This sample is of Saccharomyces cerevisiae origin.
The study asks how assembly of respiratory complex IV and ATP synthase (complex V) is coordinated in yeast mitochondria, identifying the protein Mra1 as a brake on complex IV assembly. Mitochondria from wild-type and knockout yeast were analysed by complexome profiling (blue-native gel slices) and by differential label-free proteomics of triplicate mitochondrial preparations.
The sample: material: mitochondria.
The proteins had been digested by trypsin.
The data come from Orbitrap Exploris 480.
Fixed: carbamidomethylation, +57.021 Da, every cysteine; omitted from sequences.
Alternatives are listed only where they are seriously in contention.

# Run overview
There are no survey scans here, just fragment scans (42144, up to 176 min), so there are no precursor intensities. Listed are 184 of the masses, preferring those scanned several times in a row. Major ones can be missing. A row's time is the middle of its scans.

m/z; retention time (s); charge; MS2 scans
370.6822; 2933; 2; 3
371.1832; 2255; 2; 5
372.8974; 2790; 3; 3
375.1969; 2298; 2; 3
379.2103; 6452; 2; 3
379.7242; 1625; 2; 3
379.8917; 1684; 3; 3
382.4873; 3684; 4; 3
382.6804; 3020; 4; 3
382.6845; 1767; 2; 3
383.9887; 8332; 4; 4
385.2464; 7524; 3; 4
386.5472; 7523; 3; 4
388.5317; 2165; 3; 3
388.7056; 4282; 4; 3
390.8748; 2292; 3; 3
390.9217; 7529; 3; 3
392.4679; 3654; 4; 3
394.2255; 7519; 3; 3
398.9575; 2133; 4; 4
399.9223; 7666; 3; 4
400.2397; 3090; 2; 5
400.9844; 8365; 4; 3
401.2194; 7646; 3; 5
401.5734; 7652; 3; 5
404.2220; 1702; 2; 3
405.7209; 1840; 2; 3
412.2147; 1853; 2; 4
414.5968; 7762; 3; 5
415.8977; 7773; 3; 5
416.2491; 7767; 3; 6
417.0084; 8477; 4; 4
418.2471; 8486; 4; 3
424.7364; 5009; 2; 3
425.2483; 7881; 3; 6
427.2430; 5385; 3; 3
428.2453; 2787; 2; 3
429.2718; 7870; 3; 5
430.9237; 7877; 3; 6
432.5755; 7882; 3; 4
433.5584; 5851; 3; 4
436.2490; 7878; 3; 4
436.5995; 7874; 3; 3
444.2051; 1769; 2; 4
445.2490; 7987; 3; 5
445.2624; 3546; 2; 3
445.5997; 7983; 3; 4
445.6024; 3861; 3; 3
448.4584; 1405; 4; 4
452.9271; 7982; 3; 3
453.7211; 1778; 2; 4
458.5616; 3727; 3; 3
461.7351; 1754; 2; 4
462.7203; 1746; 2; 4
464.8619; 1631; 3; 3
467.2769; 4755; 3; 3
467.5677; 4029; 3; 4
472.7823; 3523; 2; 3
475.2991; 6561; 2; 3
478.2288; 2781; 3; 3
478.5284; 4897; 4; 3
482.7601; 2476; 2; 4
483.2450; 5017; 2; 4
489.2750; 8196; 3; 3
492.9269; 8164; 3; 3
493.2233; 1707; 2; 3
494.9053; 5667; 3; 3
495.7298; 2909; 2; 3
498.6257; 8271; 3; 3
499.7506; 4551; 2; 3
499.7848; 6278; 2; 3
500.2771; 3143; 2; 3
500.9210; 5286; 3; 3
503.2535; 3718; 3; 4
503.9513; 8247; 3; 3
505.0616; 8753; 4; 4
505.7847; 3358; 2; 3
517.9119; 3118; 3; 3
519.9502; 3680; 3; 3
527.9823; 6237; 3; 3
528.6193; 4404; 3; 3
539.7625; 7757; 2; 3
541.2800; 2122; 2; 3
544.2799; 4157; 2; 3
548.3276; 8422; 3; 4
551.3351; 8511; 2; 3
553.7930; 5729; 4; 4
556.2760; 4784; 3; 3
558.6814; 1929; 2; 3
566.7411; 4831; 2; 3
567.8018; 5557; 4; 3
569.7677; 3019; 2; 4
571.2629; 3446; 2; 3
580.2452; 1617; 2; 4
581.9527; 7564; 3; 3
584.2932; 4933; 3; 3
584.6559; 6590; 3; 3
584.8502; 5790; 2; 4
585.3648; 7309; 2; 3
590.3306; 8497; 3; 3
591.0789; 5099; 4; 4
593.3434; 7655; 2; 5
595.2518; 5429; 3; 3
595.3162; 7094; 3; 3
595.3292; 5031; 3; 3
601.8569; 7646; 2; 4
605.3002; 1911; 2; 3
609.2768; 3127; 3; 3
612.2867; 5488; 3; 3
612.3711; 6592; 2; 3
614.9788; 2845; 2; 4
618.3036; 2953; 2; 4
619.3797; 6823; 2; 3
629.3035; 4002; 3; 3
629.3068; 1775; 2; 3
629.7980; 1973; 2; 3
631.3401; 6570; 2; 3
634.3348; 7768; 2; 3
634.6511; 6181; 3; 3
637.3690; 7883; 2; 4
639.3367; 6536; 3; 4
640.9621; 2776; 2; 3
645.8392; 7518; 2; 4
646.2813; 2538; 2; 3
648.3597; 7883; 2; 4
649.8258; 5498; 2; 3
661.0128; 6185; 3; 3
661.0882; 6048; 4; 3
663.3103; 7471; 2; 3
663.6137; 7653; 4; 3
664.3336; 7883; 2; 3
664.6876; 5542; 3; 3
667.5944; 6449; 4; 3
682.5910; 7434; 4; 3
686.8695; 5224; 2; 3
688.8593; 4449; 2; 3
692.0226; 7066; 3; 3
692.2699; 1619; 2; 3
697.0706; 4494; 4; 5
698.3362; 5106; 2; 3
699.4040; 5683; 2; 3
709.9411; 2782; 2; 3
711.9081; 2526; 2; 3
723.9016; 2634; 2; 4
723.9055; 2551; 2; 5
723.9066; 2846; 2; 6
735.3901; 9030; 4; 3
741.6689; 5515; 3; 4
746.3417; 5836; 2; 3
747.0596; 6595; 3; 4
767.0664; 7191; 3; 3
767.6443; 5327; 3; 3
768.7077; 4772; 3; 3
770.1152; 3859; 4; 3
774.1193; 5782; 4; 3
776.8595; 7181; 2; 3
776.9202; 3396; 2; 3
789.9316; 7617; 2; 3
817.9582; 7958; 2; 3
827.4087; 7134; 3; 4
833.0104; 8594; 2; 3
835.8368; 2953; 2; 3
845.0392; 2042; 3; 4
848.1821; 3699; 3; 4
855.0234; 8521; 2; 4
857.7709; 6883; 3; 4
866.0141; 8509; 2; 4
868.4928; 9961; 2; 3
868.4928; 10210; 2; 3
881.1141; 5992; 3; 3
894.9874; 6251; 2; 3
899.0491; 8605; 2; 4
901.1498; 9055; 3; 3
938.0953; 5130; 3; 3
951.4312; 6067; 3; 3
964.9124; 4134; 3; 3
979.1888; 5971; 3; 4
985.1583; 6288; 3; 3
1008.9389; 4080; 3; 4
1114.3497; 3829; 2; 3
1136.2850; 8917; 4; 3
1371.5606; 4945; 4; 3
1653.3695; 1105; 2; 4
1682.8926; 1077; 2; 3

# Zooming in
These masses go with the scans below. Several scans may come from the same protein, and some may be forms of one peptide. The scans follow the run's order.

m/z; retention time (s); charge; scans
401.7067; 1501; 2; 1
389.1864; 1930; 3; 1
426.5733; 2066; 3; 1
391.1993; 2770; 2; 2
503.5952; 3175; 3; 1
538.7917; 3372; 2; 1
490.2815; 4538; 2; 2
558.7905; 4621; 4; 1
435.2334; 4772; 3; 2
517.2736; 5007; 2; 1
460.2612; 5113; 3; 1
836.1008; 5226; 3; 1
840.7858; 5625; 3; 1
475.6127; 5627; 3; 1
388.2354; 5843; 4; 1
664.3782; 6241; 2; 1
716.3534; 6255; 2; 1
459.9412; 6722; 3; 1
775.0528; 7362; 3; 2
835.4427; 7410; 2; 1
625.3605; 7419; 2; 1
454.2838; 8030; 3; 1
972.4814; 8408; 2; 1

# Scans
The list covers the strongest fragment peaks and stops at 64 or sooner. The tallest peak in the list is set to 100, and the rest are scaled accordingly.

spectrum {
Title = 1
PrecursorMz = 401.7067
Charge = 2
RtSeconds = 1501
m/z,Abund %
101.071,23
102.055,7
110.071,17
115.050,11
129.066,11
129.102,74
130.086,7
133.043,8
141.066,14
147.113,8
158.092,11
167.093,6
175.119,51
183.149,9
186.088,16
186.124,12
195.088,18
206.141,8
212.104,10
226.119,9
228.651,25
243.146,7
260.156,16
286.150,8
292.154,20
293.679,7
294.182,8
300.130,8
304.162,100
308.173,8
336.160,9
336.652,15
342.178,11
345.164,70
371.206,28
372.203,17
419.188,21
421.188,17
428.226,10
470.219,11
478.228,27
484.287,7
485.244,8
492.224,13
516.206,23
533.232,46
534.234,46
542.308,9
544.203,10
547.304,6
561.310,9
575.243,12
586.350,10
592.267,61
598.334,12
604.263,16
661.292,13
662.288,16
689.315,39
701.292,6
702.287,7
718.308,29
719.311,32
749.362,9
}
Leading candidate: LPNSSER
Estimated probability: 0.95
Fragment annotation:
- y1, 175.12
- y2, 304.16
- y4, 478.23
- y5, 592.27
- y6, 689.32
- y6++, 345.16
- y1-NH3, 158.09
- y2-H2O, 286.15
- y5-NH3, 575.24
- y6-H2O++, 336.16
- y6-NH3++, 336.65
- a2, 183.15
- immonium E, 102.06
Further peaks fit a co-eluting peptide: GKGGALGGANDER, charge 3, m/z 401.20; its peaks: b2 186.12, b3 243.15, b5 371.21, y3 419.19, b6 484.29, y4 533.23, b8 598.33, y6 661.29, y7 718.31

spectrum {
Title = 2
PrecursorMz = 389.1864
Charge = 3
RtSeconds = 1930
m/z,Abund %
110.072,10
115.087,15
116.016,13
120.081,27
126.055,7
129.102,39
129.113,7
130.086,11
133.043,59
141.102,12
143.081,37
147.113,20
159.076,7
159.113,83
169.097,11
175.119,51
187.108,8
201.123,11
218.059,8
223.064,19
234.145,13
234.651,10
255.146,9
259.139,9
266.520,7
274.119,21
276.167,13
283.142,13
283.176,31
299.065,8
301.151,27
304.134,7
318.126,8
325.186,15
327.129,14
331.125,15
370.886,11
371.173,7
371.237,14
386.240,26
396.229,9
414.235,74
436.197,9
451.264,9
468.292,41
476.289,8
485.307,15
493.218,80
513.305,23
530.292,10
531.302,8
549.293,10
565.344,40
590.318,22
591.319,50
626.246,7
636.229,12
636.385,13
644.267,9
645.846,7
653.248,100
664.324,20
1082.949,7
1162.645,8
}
Leading candidate: KGDIVCGCTR
Estimated probability: 0.99
Fragment annotation:
- y1, 175.12
- y2, 276.17
- y3, 436.20
- y4, 493.22
- y5, 653.25
- y5++, 327.13
- b3, 301.15
- b4, 414.24
- b5, 513.31
- y2-NH3, 259.14
- y5-NH3, 636.23
- y5-H2O++, 318.13
- b2-NH3, 169.10
- b3-H2O, 283.14
- a4, 386.24
- a5, 485.31
- immonium R, 129.11
- immonium C(cam), 133.04
Further peaks fit a co-eluting peptide: AAAPPPVR, charge 2, m/z 389.73; its peaks: b2 143.08, y3 371.24, y4 468.29, y5 565.34, y6 636.39

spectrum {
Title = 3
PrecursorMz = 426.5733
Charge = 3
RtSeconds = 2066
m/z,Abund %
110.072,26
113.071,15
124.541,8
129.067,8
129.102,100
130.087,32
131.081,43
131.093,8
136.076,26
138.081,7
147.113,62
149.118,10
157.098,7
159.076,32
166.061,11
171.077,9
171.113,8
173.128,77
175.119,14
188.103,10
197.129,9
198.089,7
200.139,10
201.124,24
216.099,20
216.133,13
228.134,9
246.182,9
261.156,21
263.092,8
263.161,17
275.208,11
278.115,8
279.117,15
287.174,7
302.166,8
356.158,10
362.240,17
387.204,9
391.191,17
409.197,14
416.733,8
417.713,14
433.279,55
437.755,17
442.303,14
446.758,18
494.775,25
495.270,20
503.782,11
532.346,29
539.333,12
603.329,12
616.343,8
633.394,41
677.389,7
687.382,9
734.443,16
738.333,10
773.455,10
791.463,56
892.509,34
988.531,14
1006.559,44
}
Leading candidate: ASINTGTTVASKK
Estimated probability: 0.99
Fragment annotation:
- y1, 147.11
- y2, 275.21
- y3, 362.24
- y4, 433.28
- y5, 532.35
- y6, 633.39
- y7, 734.44
- y8, 791.46
- y9, 892.51
- y9++, 446.76
- y10, 1006.56
- y10++, 503.78
- b2, 159.08
- y1-H2O, 129.10
- y1-NH3, 130.09
- y8-H2O, 773.46
- y9-H2O++, 437.76
- y10-H2O, 988.53
- y10-H2O++, 494.78
- y10-NH3++, 495.27
- a2, 131.08
- internal VA, 171.11
- internal SI-CO, 173.13
- internal NT-CO, 188.10
- internal NT-H2O, 198.09
- internal IN-CO, 200.14
- internal SI, 201.12
- internal NT, 216.10
- internal SK, 216.13
- internal IN, 228.13
- internal ASK, 287.17

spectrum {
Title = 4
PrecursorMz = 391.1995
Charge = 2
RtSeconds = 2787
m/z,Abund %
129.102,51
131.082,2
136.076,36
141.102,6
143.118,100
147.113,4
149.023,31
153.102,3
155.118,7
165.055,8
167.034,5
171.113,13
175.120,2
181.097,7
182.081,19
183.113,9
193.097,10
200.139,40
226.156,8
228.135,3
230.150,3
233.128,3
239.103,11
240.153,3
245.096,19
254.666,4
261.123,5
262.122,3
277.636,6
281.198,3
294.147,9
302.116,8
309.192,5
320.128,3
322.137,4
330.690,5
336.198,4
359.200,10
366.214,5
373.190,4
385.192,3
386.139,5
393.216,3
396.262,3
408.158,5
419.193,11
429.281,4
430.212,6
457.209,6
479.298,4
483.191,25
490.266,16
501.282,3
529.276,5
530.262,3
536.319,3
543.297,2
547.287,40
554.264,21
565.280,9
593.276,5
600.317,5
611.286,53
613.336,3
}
Leading candidate: GLKPM(ox)GY
Estimated probability: 0.99
Fragment annotation:
- y1, 182.08
- y2, 239.10
- y3, 386.14
- y4, 483.19
- y5, 611.29
- b2, 171.11
- b4, 396.26
- b5, 543.30
- b6, 600.32
- y3-CH4SO, 322.14
- y4-CH4SO, 419.19
- y5-CH4SO, 547.29
- b2-H2O, 153.10
- b3-H2O, 281.20
- b5-CH4SO, 479.30
- b6-CH4SO, 536.32
- a2, 143.12
- p-CH4SO++, 359.20
- internal PM(ox)G, 302.12
- internal KPM(ox), 373.19
- internal KPM(ox)G, 430.21
- immonium Y, 136.08

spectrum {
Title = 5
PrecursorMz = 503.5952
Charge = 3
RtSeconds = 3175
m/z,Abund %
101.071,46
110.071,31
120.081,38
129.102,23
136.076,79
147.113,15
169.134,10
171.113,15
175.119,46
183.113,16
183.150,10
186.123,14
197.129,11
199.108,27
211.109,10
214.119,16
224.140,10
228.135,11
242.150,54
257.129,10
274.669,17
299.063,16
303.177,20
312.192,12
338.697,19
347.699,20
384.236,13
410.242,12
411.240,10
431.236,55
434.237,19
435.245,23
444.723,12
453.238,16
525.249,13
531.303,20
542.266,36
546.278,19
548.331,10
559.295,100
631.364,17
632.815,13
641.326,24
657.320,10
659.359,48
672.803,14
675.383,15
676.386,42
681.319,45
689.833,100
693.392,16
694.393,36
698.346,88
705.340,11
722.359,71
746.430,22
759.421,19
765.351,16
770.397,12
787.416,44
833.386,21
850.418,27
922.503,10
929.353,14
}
Leading candidate: LNRFQQYQQQR
Estimated probability: 0.99
Fragment annotation:
- y1, 175.12
- y2, 303.18
- y3, 431.24
- y4, 559.30
- y5, 722.36
- y6, 850.42
- y9++, 641.33
- y10++, 698.35
- b2, 228.14
- b3, 384.24
- b4, 531.30
- b5, 659.36
- b6, 787.42
- y4-NH3, 542.27
- y6-NH3, 833.39
- y9-NH3++, 632.82
- y10-NH3++, 689.83
- b2-NH3, 211.11
- b6-NH3, 770.40
- a5, 631.36
- a6, 759.42
- internal NRFQ, 546.28
- immonium Q, 101.07
- immonium F, 120.08
- immonium Y, 136.08

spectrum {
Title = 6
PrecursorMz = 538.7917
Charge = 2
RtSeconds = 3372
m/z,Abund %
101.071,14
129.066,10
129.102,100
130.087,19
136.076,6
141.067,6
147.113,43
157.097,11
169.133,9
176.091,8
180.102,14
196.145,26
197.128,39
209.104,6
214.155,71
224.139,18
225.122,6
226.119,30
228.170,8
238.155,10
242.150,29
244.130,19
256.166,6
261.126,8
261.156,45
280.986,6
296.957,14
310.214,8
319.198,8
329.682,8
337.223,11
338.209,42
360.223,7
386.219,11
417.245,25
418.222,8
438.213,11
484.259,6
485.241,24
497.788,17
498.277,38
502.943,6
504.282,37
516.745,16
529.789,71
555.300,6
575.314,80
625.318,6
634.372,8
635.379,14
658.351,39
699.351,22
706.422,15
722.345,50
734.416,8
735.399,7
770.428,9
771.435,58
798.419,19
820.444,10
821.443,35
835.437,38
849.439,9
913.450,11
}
Leading candidate: QLLM(ox)ASGVNK
Estimated probability: 0.99
Fragment annotation:
- y1, 147.11
- y2, 261.16
- y3, 360.22
- y4, 417.25
- y5, 504.28
- y6, 575.31
- y7, 722.35
- y8, 835.44
- y8++, 418.22
- b2, 242.15
- y1-H2O, 129.10
- y1-NH3, 130.09
- y2-NH3, 244.13
- y7-CH4SO, 658.35
- y8-CH4SO, 771.44
- y8-CH4SO++, 386.22
- b2-H2O, 224.14
- b2-NH3, 225.12
- b3-H2O, 337.22
- b3-NH3, 338.21
- b4-H2O, 484.26
- b4-NH3, 485.24
- b5-H2O, 555.30
- b7-H2O, 699.35
- b8-H2O, 798.42
- b9-NH3, 913.45
- a1, 101.07
- a2, 214.16
- p-H2O++, 529.79
- internal GV, 157.10
- internal LM(ox), 261.13

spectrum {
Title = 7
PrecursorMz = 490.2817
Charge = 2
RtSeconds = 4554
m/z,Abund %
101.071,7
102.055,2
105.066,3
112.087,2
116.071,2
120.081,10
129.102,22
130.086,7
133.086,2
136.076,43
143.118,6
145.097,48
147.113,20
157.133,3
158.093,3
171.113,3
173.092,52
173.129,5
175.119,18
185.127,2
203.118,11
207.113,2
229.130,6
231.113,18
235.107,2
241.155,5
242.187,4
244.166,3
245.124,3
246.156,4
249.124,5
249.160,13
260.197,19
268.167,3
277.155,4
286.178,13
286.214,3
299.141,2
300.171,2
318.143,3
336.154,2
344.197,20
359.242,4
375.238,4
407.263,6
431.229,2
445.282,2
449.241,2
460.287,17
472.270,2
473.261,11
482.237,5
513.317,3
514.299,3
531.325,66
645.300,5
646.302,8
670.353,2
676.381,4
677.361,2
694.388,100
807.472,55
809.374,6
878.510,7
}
Leading candidate: TALYSVLGR
Estimated probability: 0.75
Fragment annotation:
- y1, 175.12
- y5, 531.33
- y6, 694.39
- y7, 807.47
- y8, 878.51
- b2, 173.09
- b3, 286.18
- b4, 449.24
- y1-NH3, 158.09
- y5-H2O, 513.32
- y5-NH3, 514.30
- y6-H2O, 676.38
- y6-NH3, 677.36
- b3-H2O, 268.17
- b4-H2O, 431.23
- a2, 145.10
- internal LG-CO, 143.12
- internal AL-CO, 157.13
- internal LG, 171.11
- internal AL, 185.13
- internal LY-CO, 249.16
- internal LY, 277.16
- immonium R-NH3, 112.09
- immonium Y, 136.08

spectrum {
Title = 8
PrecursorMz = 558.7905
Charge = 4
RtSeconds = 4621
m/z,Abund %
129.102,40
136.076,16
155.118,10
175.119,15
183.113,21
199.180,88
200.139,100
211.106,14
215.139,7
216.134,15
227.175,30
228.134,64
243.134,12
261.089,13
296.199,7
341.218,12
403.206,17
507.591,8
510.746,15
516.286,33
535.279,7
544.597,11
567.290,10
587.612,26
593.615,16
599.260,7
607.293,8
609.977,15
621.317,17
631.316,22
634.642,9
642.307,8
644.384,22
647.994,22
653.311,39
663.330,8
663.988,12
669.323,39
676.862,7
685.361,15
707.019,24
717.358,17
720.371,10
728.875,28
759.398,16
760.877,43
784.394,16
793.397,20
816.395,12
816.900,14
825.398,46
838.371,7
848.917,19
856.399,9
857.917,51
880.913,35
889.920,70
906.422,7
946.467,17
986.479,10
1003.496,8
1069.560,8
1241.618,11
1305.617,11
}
Leading candidate: ILNIEESKGDLNM(ox)DKINNR
Estimated probability: 0.90
Fragment annotation:
- y1, 175.12
- y3, 403.21
- y4, 516.29
- y5, 644.38
- y6, 759.40
- y8++, 510.75
- y9++, 567.29
- y11, 1305.62
- y11++, 653.31
- y12++, 717.36
- y13++, 760.88
- y13+++, 507.59
- y14++, 825.40
- y15++, 889.92
- y15+++, 593.62
- y16++, 946.47
- y16+++, 631.32
- y17++, 1003.50
- y17+++, 669.32
- y18+++, 707.02
- b2, 227.18
- b3, 341.22
- y11-CH4SO, 1241.62
- y11-CH4SO++, 621.32
- y12-CH4SO++, 685.36
- y13-CH4SO++, 728.88
- y14-CH4SO++, 793.40
- y14-H2O++, 816.40
- y15-CH4SO++, 857.92
- y15-H2O++, 880.91
- a2, 199.18
- internal LN-CO, 200.14
- internal IE-CO, 215.14
- internal SK, 216.13
- internal LN, 228.13
- internal IE, 243.13
- y14-H2O++ isotope, 816.90

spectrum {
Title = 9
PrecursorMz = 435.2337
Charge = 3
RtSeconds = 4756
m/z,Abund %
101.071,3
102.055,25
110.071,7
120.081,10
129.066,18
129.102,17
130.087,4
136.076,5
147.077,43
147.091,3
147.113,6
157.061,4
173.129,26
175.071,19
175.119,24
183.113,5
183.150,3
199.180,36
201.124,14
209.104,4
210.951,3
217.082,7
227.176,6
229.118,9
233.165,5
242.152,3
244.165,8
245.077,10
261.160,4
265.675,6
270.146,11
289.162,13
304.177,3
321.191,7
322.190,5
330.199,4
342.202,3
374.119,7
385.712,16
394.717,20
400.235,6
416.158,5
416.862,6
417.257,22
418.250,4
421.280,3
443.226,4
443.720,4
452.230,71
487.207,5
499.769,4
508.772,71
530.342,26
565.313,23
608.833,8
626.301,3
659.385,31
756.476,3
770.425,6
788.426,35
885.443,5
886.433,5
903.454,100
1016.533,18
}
Leading candidate: SSLIDEELKNR
Estimated probability: 0.99
Fragment annotation:
- y1, 175.12
- y2, 289.16
- y3, 417.26
- y4, 530.34
- y4++, 265.68
- y5, 659.39
- y5++, 330.20
- y6, 788.43
- y6++, 394.72
- y7, 903.45
- y7++, 452.23
- y8, 1016.53
- y8++, 508.77
- y9++, 565.31
- y10++, 608.83
- b2, 175.07
- y3-NH3, 400.24
- y5-H2O++, 321.19
- y6-H2O++, 385.71
- y7-H2O, 885.44
- y7-NH3, 886.43
- y7-H2O++, 443.23
- y7-NH3++, 443.72
- y8-H2O++, 499.77
- b2-H2O, 157.06
- b3-H2O, 270.15
- a2, 147.08
- internal SL-CO, 173.13
- internal SL-H2O, 183.11
- internal LI-CO, 199.18
- internal SL, 201.12
- internal DE-CO, 217.08
- internal LI, 227.18
- internal ID, 229.12
- internal DE, 245.08
- internal LID, 342.20
- internal DEE, 374.12
- internal IDEE, 487.21
- immonium E, 102.06

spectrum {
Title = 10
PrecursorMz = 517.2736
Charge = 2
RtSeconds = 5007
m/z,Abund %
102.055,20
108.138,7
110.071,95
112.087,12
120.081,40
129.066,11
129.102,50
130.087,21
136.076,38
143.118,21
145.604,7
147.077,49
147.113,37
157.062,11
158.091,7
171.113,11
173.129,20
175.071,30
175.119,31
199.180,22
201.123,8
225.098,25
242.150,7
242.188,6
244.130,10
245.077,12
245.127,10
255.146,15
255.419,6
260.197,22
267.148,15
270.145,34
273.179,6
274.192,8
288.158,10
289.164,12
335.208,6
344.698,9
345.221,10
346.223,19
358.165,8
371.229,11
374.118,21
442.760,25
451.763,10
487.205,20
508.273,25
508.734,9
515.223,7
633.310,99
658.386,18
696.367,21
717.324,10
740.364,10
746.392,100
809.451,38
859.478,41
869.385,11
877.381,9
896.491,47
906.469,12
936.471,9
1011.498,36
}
Relative to scan 9, this peptide measures about 270.15 Da lighter. Shared peaks include scan 9's b2. Shifted by that mass: scan 9's y3 to 147.11 (y1 here), y4 to 260.20 (y2 here), y7 to 633.31 (y5 here), y8 to 746.39 (y6 here).
Leading candidate: SSLIDEELK
Estimated probability: 0.98
Fragment annotation:
- y1, 147.11
- y2, 260.20
- y5, 633.31
- y6, 746.39
- y7, 859.48
- b2, 175.07
- b3, 288.16
- y1-H2O, 129.10
- y1-NH3, 130.09
- y2-H2O, 242.19
- y3-H2O, 371.23
- b2-H2O, 157.06
- b3-H2O, 270.15
- a2, 147.08
- p-H2O++, 508.27
- internal DEE, 374.12
- internal IDEE, 487.21
- immonium E, 102.06

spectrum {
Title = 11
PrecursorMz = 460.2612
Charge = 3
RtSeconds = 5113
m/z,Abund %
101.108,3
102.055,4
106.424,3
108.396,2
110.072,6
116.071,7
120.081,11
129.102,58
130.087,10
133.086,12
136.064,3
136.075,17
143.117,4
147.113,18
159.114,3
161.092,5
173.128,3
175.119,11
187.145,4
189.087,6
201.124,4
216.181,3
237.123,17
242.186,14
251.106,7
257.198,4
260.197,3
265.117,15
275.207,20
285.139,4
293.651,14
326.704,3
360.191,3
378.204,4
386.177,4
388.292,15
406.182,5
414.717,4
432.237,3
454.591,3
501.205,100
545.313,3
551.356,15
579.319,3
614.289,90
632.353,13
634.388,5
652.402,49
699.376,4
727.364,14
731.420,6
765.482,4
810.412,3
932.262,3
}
Leading candidate: DRNDLITYLKK
Estimated probability: 0.99
Fragment annotation:
- y1, 147.11
- y2, 275.21
- y3, 388.29
- y4, 551.36
- y5, 652.40
- y5++, 326.70
- y6, 765.48
- b3, 386.18
- b4, 501.21
- b4++, 251.11
- b5, 614.29
- b6, 727.36
- b7++, 414.72
- y1-H2O, 129.10
- y1-NH3, 130.09
- y2-H2O, 257.20
- y5-H2O, 634.39
- y9-H2O++, 545.31
- b7-H2O, 810.41
- a6, 699.38
- p-NH3+++, 454.59
- internal TY-CO, 237.12
- internal LK, 242.19
- internal TY, 265.12
- internal ITY-H2O, 360.19
- internal ITY, 378.20
- immonium K, 101.11
- immonium Y, 136.08

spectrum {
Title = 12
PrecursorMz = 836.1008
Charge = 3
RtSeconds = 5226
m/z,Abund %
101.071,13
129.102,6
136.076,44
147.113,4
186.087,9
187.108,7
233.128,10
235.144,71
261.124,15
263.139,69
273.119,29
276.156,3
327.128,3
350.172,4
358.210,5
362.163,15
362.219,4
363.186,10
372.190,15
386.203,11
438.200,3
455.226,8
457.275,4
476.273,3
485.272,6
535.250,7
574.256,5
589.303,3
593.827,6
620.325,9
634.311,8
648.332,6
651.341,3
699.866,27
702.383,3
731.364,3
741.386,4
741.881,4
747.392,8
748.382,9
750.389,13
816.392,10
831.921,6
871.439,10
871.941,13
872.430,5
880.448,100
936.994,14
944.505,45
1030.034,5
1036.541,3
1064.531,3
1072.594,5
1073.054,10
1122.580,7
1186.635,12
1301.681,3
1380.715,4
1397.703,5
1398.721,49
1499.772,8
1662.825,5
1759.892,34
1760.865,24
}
Leading candidate: VYVSGQIPYTPDNKPVQGSISEK
Estimated probability: 0.99
Fragment annotation:
- y1, 147.11
- y2, 276.16
- y3, 363.19
- y4, 476.27
- y6, 620.33
- y7, 748.38
- y9, 944.51
- y10, 1072.59
- y11, 1186.64
- y11++, 593.83
- y12, 1301.68
- y12++, 651.34
- y13, 1398.72
- y13++, 699.87
- y14, 1499.77
- y14++, 750.39
- y15, 1662.83
- y15++, 831.92
- y16, 1759.89
- y16++, 880.45
- y17++, 936.99
- y20++, 1073.05
- y21++, 1122.58
- b2, 263.14
- b6, 634.31
- b7, 747.39
- y1-H2O, 129.10
- y7-NH3, 731.36
- y13-H2O, 1380.72
- y14-H2O++, 741.39
- y14-NH3++, 741.88
- y16-NH3++, 871.94
- y20-NH3++, 1064.53
- b16-NH3++, 871.44
- a2, 235.14
- internal GQ, 186.09
- internal VS, 187.11
- internal PY-CO, 233.13
- internal PY, 261.12
- internal SGQ, 273.12
- internal PDN, 327.13
- internal YVS, 350.17
- internal VSGQ, 372.19
- internal SGQI, 386.20
- internal PDNK, 455.23
- immonium Q, 101.07
- immonium Y, 136.08

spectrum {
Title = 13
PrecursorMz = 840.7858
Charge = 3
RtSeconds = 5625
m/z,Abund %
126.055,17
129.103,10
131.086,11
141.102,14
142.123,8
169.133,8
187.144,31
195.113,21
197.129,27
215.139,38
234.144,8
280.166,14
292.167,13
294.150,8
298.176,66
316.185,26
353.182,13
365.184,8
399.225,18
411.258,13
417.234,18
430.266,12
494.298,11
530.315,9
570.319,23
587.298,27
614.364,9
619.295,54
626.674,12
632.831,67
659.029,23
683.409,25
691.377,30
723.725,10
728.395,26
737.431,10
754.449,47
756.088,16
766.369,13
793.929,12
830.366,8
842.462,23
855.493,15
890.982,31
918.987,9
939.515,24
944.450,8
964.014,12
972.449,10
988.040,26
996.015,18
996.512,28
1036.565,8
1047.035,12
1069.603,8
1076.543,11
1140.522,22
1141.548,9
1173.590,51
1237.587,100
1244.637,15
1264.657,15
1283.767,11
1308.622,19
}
Leading candidate: GITTLTPVSTKLAPPAAASYSQAM(ox)K
Estimated probability: 0.90
Fragment annotation:
- y2, 294.15
- y3, 365.18
- y7, 830.37
- y9, 972.45
- y11, 1140.52
- y12, 1237.59
- y12++, 619.30
- y13, 1308.62
- y18++, 918.99
- b13, 1283.77
- y1-H2O, 129.10
- y7-CH4SO, 766.37
- y12-CH4SO, 1173.59
- y12-CH4SO++, 587.30

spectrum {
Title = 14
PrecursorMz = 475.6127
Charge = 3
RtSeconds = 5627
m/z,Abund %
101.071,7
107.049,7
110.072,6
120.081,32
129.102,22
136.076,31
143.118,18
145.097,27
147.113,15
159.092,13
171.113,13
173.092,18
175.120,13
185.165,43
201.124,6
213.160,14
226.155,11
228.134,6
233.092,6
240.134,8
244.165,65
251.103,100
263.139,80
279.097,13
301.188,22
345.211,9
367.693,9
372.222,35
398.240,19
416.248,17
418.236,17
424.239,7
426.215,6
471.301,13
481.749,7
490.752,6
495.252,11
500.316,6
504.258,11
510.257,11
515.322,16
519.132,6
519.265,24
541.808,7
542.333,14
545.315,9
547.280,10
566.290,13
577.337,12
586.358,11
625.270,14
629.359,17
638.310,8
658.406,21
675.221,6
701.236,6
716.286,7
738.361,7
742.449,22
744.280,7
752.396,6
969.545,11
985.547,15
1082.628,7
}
Leading candidate: IVLNGWIEQKPK
Estimated probability: 0.99
Fragment annotation:
- y1, 147.11
- y2, 244.17
- y4, 500.32
- y5, 629.36
- y6, 742.45
- y8, 985.55
- b2, 213.16
- y1-H2O, 129.10
- y2-H2O, 226.16
- a2, 185.17
- immonium Q, 101.07
- immonium W, 159.09

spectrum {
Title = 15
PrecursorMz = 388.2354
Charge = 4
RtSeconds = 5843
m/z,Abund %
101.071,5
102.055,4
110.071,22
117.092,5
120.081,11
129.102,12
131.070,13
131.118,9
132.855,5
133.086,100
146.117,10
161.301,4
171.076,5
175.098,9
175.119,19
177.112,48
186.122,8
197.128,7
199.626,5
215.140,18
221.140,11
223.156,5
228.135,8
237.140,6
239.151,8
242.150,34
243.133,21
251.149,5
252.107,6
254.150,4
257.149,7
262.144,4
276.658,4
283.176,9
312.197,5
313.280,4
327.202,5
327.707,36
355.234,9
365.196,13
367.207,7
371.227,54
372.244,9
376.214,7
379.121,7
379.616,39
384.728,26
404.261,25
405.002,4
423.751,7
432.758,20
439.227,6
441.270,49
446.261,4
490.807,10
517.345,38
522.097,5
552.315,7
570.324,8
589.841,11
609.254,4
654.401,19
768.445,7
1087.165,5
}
Leading candidate: LQLNTVLNHITKR
Estimated probability: 0.99
Fragment annotation:
- y1, 175.12
- y3, 404.26
- y4, 517.35
- y5, 654.40
- y5++, 327.71
- y6, 768.45
- y6++, 384.73
- y7++, 441.27
- y8++, 490.81
- b2, 242.15
- b3, 355.23
- b5, 570.32
- y6-NH3++, 376.21
- y7-NH3++, 432.76
- y10-NH3++, 589.84
- b5-H2O, 552.32
- internal VLN, 327.20
- internal LNH, 365.20
- immonium Q, 101.07
- immonium H, 110.07

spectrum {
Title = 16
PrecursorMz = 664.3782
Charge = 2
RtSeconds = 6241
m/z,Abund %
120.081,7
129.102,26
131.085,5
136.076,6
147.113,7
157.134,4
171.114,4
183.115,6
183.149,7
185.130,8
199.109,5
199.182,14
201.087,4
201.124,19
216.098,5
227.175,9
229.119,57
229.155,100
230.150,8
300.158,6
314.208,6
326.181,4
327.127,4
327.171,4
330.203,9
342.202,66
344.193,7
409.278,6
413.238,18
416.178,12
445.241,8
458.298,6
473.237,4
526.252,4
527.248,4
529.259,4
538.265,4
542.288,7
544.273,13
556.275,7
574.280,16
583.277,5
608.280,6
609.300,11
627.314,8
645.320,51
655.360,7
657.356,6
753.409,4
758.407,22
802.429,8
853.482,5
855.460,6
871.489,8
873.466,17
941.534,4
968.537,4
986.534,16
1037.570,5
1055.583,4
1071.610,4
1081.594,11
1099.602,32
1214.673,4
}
Leading candidate: IDLLAENTKTPI
Estimated probability: 0.99
Fragment annotation:
- y2, 229.16
- y3, 330.20
- y4, 458.30
- y7, 802.43
- y8, 873.47
- y11, 1214.67
- b2, 229.12
- b3, 342.20
- b6, 655.36
- b10, 1099.60
- y8-H2O, 855.46
- y9-H2O, 968.54
- b10-H2O, 1081.59
- a2, 201.12
- a3, 314.21
- a10, 1071.61
- internal LA-CO, 157.13
- internal TP-CO, 171.11
- internal LA, 185.13
- internal TP, 199.11
- internal LL-CO, 199.18
- internal AE, 201.09
- internal NT, 216.10
- internal LL, 227.18
- internal TK, 230.15
- internal NTK-H2O, 326.18
- internal NTK, 344.19
- internal DLLA, 413.24
- internal AENT, 416.18
- internal NTKT, 445.24
- internal ENTK, 473.24

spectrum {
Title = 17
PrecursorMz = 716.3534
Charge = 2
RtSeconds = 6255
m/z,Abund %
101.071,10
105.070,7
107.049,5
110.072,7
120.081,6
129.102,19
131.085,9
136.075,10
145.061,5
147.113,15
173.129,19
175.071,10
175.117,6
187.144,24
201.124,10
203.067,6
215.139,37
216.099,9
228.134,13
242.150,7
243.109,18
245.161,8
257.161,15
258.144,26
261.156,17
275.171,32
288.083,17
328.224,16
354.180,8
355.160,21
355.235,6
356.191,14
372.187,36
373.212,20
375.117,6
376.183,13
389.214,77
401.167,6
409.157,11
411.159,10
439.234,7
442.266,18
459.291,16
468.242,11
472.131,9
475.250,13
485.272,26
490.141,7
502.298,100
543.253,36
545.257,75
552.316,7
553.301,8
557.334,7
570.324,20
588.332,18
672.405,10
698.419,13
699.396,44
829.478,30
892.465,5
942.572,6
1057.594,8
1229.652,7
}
Leading candidate: DSN(deam)GDIIQLVDNK
Estimated probability: 0.98
Fragment annotation:
- y1, 147.11
- y2, 261.16
- y3, 376.18
- y4, 475.25
- y5, 588.33
- y7, 829.48
- y8, 942.57
- y9, 1057.59
- y11, 1229.65
- b2, 203.07
- b4, 375.12
- b5, 490.14
- y1-H2O, 129.10
- y5-H2O, 570.32
- b5-H2O, 472.13
- a2, 175.07
- immonium Q, 101.07

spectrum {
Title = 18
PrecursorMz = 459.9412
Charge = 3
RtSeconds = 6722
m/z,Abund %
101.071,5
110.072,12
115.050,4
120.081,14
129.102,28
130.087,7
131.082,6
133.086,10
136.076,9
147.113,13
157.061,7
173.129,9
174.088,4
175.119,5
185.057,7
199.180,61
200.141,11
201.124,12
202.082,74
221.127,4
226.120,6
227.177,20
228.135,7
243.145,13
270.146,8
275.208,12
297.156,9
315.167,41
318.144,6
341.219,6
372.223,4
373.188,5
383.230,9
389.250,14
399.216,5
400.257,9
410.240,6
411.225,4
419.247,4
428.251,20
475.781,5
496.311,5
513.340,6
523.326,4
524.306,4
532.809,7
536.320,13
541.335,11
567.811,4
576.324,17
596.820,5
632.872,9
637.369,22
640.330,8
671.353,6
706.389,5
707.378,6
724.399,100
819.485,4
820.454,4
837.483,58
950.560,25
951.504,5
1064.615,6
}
Leading candidate: LLSNLLSTFNKK
Estimated probability: 0.99
Fragment annotation:
- y1, 147.11
- y2, 275.21
- y3, 389.25
- y4, 536.32
- y5, 637.37
- y6, 724.40
- y7, 837.48
- y7++, 419.25
- y8, 950.56
- y8++, 475.78
- y9, 1064.62
- y9++, 532.81
- y10++, 576.32
- y11++, 632.87
- b2, 227.18
- b4, 428.25
- b5, 541.34
- y1-H2O, 129.10
- y1-NH3, 130.09
- y3-NH3, 372.22
- y6-H2O, 706.39
- y6-NH3, 707.38
- y7-NH3, 820.45
- y10-NH3++, 567.81
- b4-H2O, 410.24
- b4-NH3, 411.23
- b5-H2O, 523.33
- b5-NH3, 524.31
- a2, 199.18
- a4, 400.26
- a5, 513.34
- internal LS-CO, 173.13
- internal SN-CO, 174.09
- internal NL-CO, 200.14
- internal LS, 201.12
- internal SN, 202.08
- internal NL, 228.14
- internal NK, 243.15
- internal LSN-H2O, 297.16
- internal LSN, 315.17
- internal NLL, 341.22
- immonium F, 120.08

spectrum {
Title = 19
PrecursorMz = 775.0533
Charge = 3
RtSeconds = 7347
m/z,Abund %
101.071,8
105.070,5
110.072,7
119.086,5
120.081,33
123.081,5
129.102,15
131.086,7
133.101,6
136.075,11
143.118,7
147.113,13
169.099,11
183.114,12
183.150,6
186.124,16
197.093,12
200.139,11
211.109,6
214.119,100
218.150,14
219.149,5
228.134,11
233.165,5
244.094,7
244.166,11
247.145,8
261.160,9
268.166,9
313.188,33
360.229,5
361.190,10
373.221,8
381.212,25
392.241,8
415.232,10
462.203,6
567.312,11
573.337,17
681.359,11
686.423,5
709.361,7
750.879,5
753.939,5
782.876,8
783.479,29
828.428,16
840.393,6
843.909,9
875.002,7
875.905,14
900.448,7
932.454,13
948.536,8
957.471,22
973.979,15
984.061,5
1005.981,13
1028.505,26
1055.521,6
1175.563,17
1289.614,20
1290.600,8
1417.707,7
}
Leading candidate: VNVFLADM(ox)KNFAEFNSVYAK
Estimated probability: 0.99
Fragment annotation:
- y1, 147.11
- y2, 218.15
- y3, 381.21
- y5, 567.31
- y6, 681.36
- y7, 828.43
- y8, 957.47
- y9, 1028.51
- y10, 1175.56
- y11, 1289.61
- y12, 1417.71
- y12++, 709.36
- y13++, 782.88
- y14++, 840.39
- y15++, 875.91
- y16++, 932.45
- y17++, 1005.98
- y18++, 1055.52
- b2, 214.12
- b3, 313.19
- b5, 573.34
- y1-H2O, 129.10
- y2-H2O, 200.14
- y13-CH4SO++, 750.88
- y15-CH4SO++, 843.91
- y16-CH4SO++, 900.45
- b2-NH3, 197.09
- a2, 186.12
- internal VF-CO, 219.15
- internal FL-CO, 233.17
- internal VF, 247.15
- internal FL, 261.16
- internal VFL, 360.23
- internal NVF, 361.19
- internal ADM(ox)K, 462.20
- immonium F, 120.08
- immonium Y, 136.08

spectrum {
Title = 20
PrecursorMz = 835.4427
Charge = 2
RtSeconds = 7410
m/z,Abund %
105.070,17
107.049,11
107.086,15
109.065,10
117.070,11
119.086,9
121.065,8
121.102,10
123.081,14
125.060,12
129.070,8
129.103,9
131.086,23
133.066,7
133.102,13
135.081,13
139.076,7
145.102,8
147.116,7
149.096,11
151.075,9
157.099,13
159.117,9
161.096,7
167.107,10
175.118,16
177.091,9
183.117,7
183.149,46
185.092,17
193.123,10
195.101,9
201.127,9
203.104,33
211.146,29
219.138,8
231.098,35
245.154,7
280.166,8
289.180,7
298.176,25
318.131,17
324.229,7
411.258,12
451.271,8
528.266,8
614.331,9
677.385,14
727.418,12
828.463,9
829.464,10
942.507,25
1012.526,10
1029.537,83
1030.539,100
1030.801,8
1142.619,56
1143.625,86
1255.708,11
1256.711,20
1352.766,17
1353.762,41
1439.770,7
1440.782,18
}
Leading candidate: TESPIISNTLYYIR
Estimated probability: 0.99
Fragment annotation:
- y1, 175.12
- y3, 451.27
- y4, 614.33
- y5, 727.42
- y6, 828.46
- y7, 942.51
- y8, 1029.54
- y9, 1142.62
- y10, 1255.71
- y11, 1352.77
- y12, 1439.77
- b2, 231.10
- b3, 318.13
- b5, 528.27
- y8-NH3, 1012.53
- a2, 203.10
- internal SPI-H2O, 280.17
- internal SPI, 298.18
- internal PII, 324.23
- internal SPII, 411.26
- y6 isotope, 829.46
- y8 isotope, 1030.54

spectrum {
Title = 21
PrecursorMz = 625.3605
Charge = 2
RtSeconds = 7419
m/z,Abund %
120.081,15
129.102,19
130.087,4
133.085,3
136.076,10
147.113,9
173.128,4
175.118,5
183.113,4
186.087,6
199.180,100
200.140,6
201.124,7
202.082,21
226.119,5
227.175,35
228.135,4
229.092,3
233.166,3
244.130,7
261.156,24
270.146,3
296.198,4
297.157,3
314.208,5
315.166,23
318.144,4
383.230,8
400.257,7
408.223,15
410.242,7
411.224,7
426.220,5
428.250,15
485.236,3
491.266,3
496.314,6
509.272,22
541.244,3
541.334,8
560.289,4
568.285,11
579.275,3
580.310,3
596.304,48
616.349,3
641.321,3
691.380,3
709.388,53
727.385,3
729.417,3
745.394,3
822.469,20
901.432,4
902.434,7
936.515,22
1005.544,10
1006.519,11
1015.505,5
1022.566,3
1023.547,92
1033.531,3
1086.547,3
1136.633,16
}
Compared with scan 18, this peptide measures about 128.10 Da lighter. Shared peaks include scan 18's b2, b4, b5 and y1. Shifted by that mass: that scan's y3 to 261.16 (y2 here), y4 to 408.22 (y3 here), y5 to 509.27 (y4 here), y6 to 596.30 (y5 here), y7 to 709.39 (y6 here).
Leading candidate: LLSNLLSTFNK
Estimated probability: 0.99
Fragment annotation:
- y1, 147.11
- y2, 261.16
- y3, 408.22
- y4, 509.27
- y5, 596.30
- y6, 709.39
- y7, 822.47
- y8, 936.52
- y9, 1023.55
- y10, 1136.63
- b2, 227.18
- b3, 314.21
- b4, 428.25
- b5, 541.33
- y1-H2O, 129.10
- y1-NH3, 130.09
- y2-NH3, 244.13
- y4-H2O, 491.27
- y5-NH3, 579.28
- y6-H2O, 691.38
- y9-H2O, 1005.54
- y9-NH3, 1006.52
- b3-H2O, 296.20
- b4-H2O, 410.24
- b4-NH3, 411.22
- a2, 199.18
- a4, 400.26
- internal LS-CO, 173.13
- internal LS-H2O, 183.11
- internal NL-CO, 200.14
- internal LS, 201.12
- internal SN, 202.08
- internal NL, 228.14
- internal LSN-H2O, 297.16
- internal LSN, 315.17
- immonium F, 120.08

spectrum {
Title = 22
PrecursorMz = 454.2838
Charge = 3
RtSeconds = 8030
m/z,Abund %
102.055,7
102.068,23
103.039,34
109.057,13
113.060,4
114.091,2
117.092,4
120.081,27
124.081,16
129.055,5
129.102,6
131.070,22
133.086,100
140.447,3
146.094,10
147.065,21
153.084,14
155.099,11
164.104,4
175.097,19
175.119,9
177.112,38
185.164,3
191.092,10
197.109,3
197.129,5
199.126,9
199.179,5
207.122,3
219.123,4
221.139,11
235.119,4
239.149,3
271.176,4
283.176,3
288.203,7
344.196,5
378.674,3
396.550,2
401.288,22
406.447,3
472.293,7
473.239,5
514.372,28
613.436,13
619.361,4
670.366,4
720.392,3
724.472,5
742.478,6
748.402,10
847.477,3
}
Leading candidate: KFPVFEVIILR
Estimated probability: 0.99
Fragment annotation:
- y1, 175.12
- y2, 288.20
- y3, 401.29
- y4, 514.37
- y5, 613.44
- y6, 742.48
- b4, 472.29
- b5, 619.36
- b6, 748.40
- b7, 847.48
- y2-NH3, 271.18
- y6-H2O, 724.47
- internal FPV, 344.20
- internal PVFE, 473.24
- immonium E, 102.06
- immonium F, 120.08

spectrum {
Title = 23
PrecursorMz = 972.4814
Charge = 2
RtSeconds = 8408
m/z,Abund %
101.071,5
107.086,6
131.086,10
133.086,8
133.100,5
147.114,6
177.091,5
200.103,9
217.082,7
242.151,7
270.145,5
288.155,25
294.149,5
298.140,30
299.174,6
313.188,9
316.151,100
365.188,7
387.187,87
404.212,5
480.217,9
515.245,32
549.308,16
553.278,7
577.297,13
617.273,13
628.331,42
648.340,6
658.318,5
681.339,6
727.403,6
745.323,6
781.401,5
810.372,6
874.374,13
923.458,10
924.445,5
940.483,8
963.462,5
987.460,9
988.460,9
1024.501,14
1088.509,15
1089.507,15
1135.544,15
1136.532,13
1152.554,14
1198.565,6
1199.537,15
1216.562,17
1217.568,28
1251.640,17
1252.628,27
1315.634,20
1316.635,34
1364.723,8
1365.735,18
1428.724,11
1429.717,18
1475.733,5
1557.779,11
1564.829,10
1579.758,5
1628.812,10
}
Leading candidate: unidentified

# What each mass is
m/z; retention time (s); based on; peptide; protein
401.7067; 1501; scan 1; LPNSSER; MRPL22
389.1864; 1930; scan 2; KGDIVCGCTR; MSD1
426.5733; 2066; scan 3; ASINTGTTVASKK; MIC60
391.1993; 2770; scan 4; GLKPM(ox)GY; TIM23
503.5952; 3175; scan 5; LNRFQQYQQQR; PCP1
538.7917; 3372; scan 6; QLLM(ox)ASGVNK; MSD1
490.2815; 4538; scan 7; TALYSVLGR (uncertain); -
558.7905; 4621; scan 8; ILNIEESKGDLNM(ox)DKINNR; PAM16
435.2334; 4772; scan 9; SSLIDEELKNR; MDJ2
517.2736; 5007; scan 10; SSLIDEELK; MDJ2
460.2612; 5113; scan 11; DRNDLITYLKK; CYC1
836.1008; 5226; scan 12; VYVSGQIPYTPDNKPVQGSISEK; MMF1
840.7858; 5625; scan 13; GITTLTPVSTKLAPPAAASYSQAM(ox)K; MMF1
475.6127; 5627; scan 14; IVLNGWIEQKPK; MSD1
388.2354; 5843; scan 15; LQLNTVLNHITKR; TIM23
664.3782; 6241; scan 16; IDLLAENTKTPI; COA1
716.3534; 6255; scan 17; DSN(deam)GDIIQLVDNK; MSD1
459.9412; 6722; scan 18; LLSNLLSTFNKK; MIC60
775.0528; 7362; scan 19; VNVFLADM(ox)KNFAEFNSVYAK; MMF1
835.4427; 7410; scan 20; TESPIISNTLYYIR; COA1
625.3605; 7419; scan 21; LLSNLLSTFNK; MIC60
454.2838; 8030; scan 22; KFPVFEVIILR; MSD1
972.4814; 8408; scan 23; unlabelled; -

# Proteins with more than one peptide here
- Scans 2, 6, 14, 17 and 22: 5 peptides of Aspartate--tRNA ligase, mitochondrial (MSD1, P15179). These scans cover residues 50-61, 74-86, 230-239, 358-368 and 434-443 of its 658 residues.
- Scans 3, 18 and 21: 3 peptides of MICOS complex subunit MIC60 (MIC60, P36112). These scans cover residues 18-30 and 359-370 of its 540 residues.
- Scans 4 and 15: 2 peptides of Mitochondrial import inner membrane translocase subunit TIM23 (TIM23, P32897). These scans cover residues 132-144 and 194-200 of its 222 residues.
- Scans 9 and 10: 2 peptides of Mitochondrial DnaJ homolog 2 (MDJ2, P42834). These scans cover residues 59-69 of its 146 residues.
- Scans 12, 13 and 19: 3 peptides of Protein MMF1, mitochondrial (MMF1, P40185). These scans cover residues 17-41, 46-68 and 93-112 of its 145 residues.
- Scans 16 and 20: 2 peptides of Cytochrome c oxidase assembly factor 1 (COA1, P40452). These scans cover residues 97-110 and 186-197 of its 197 residues.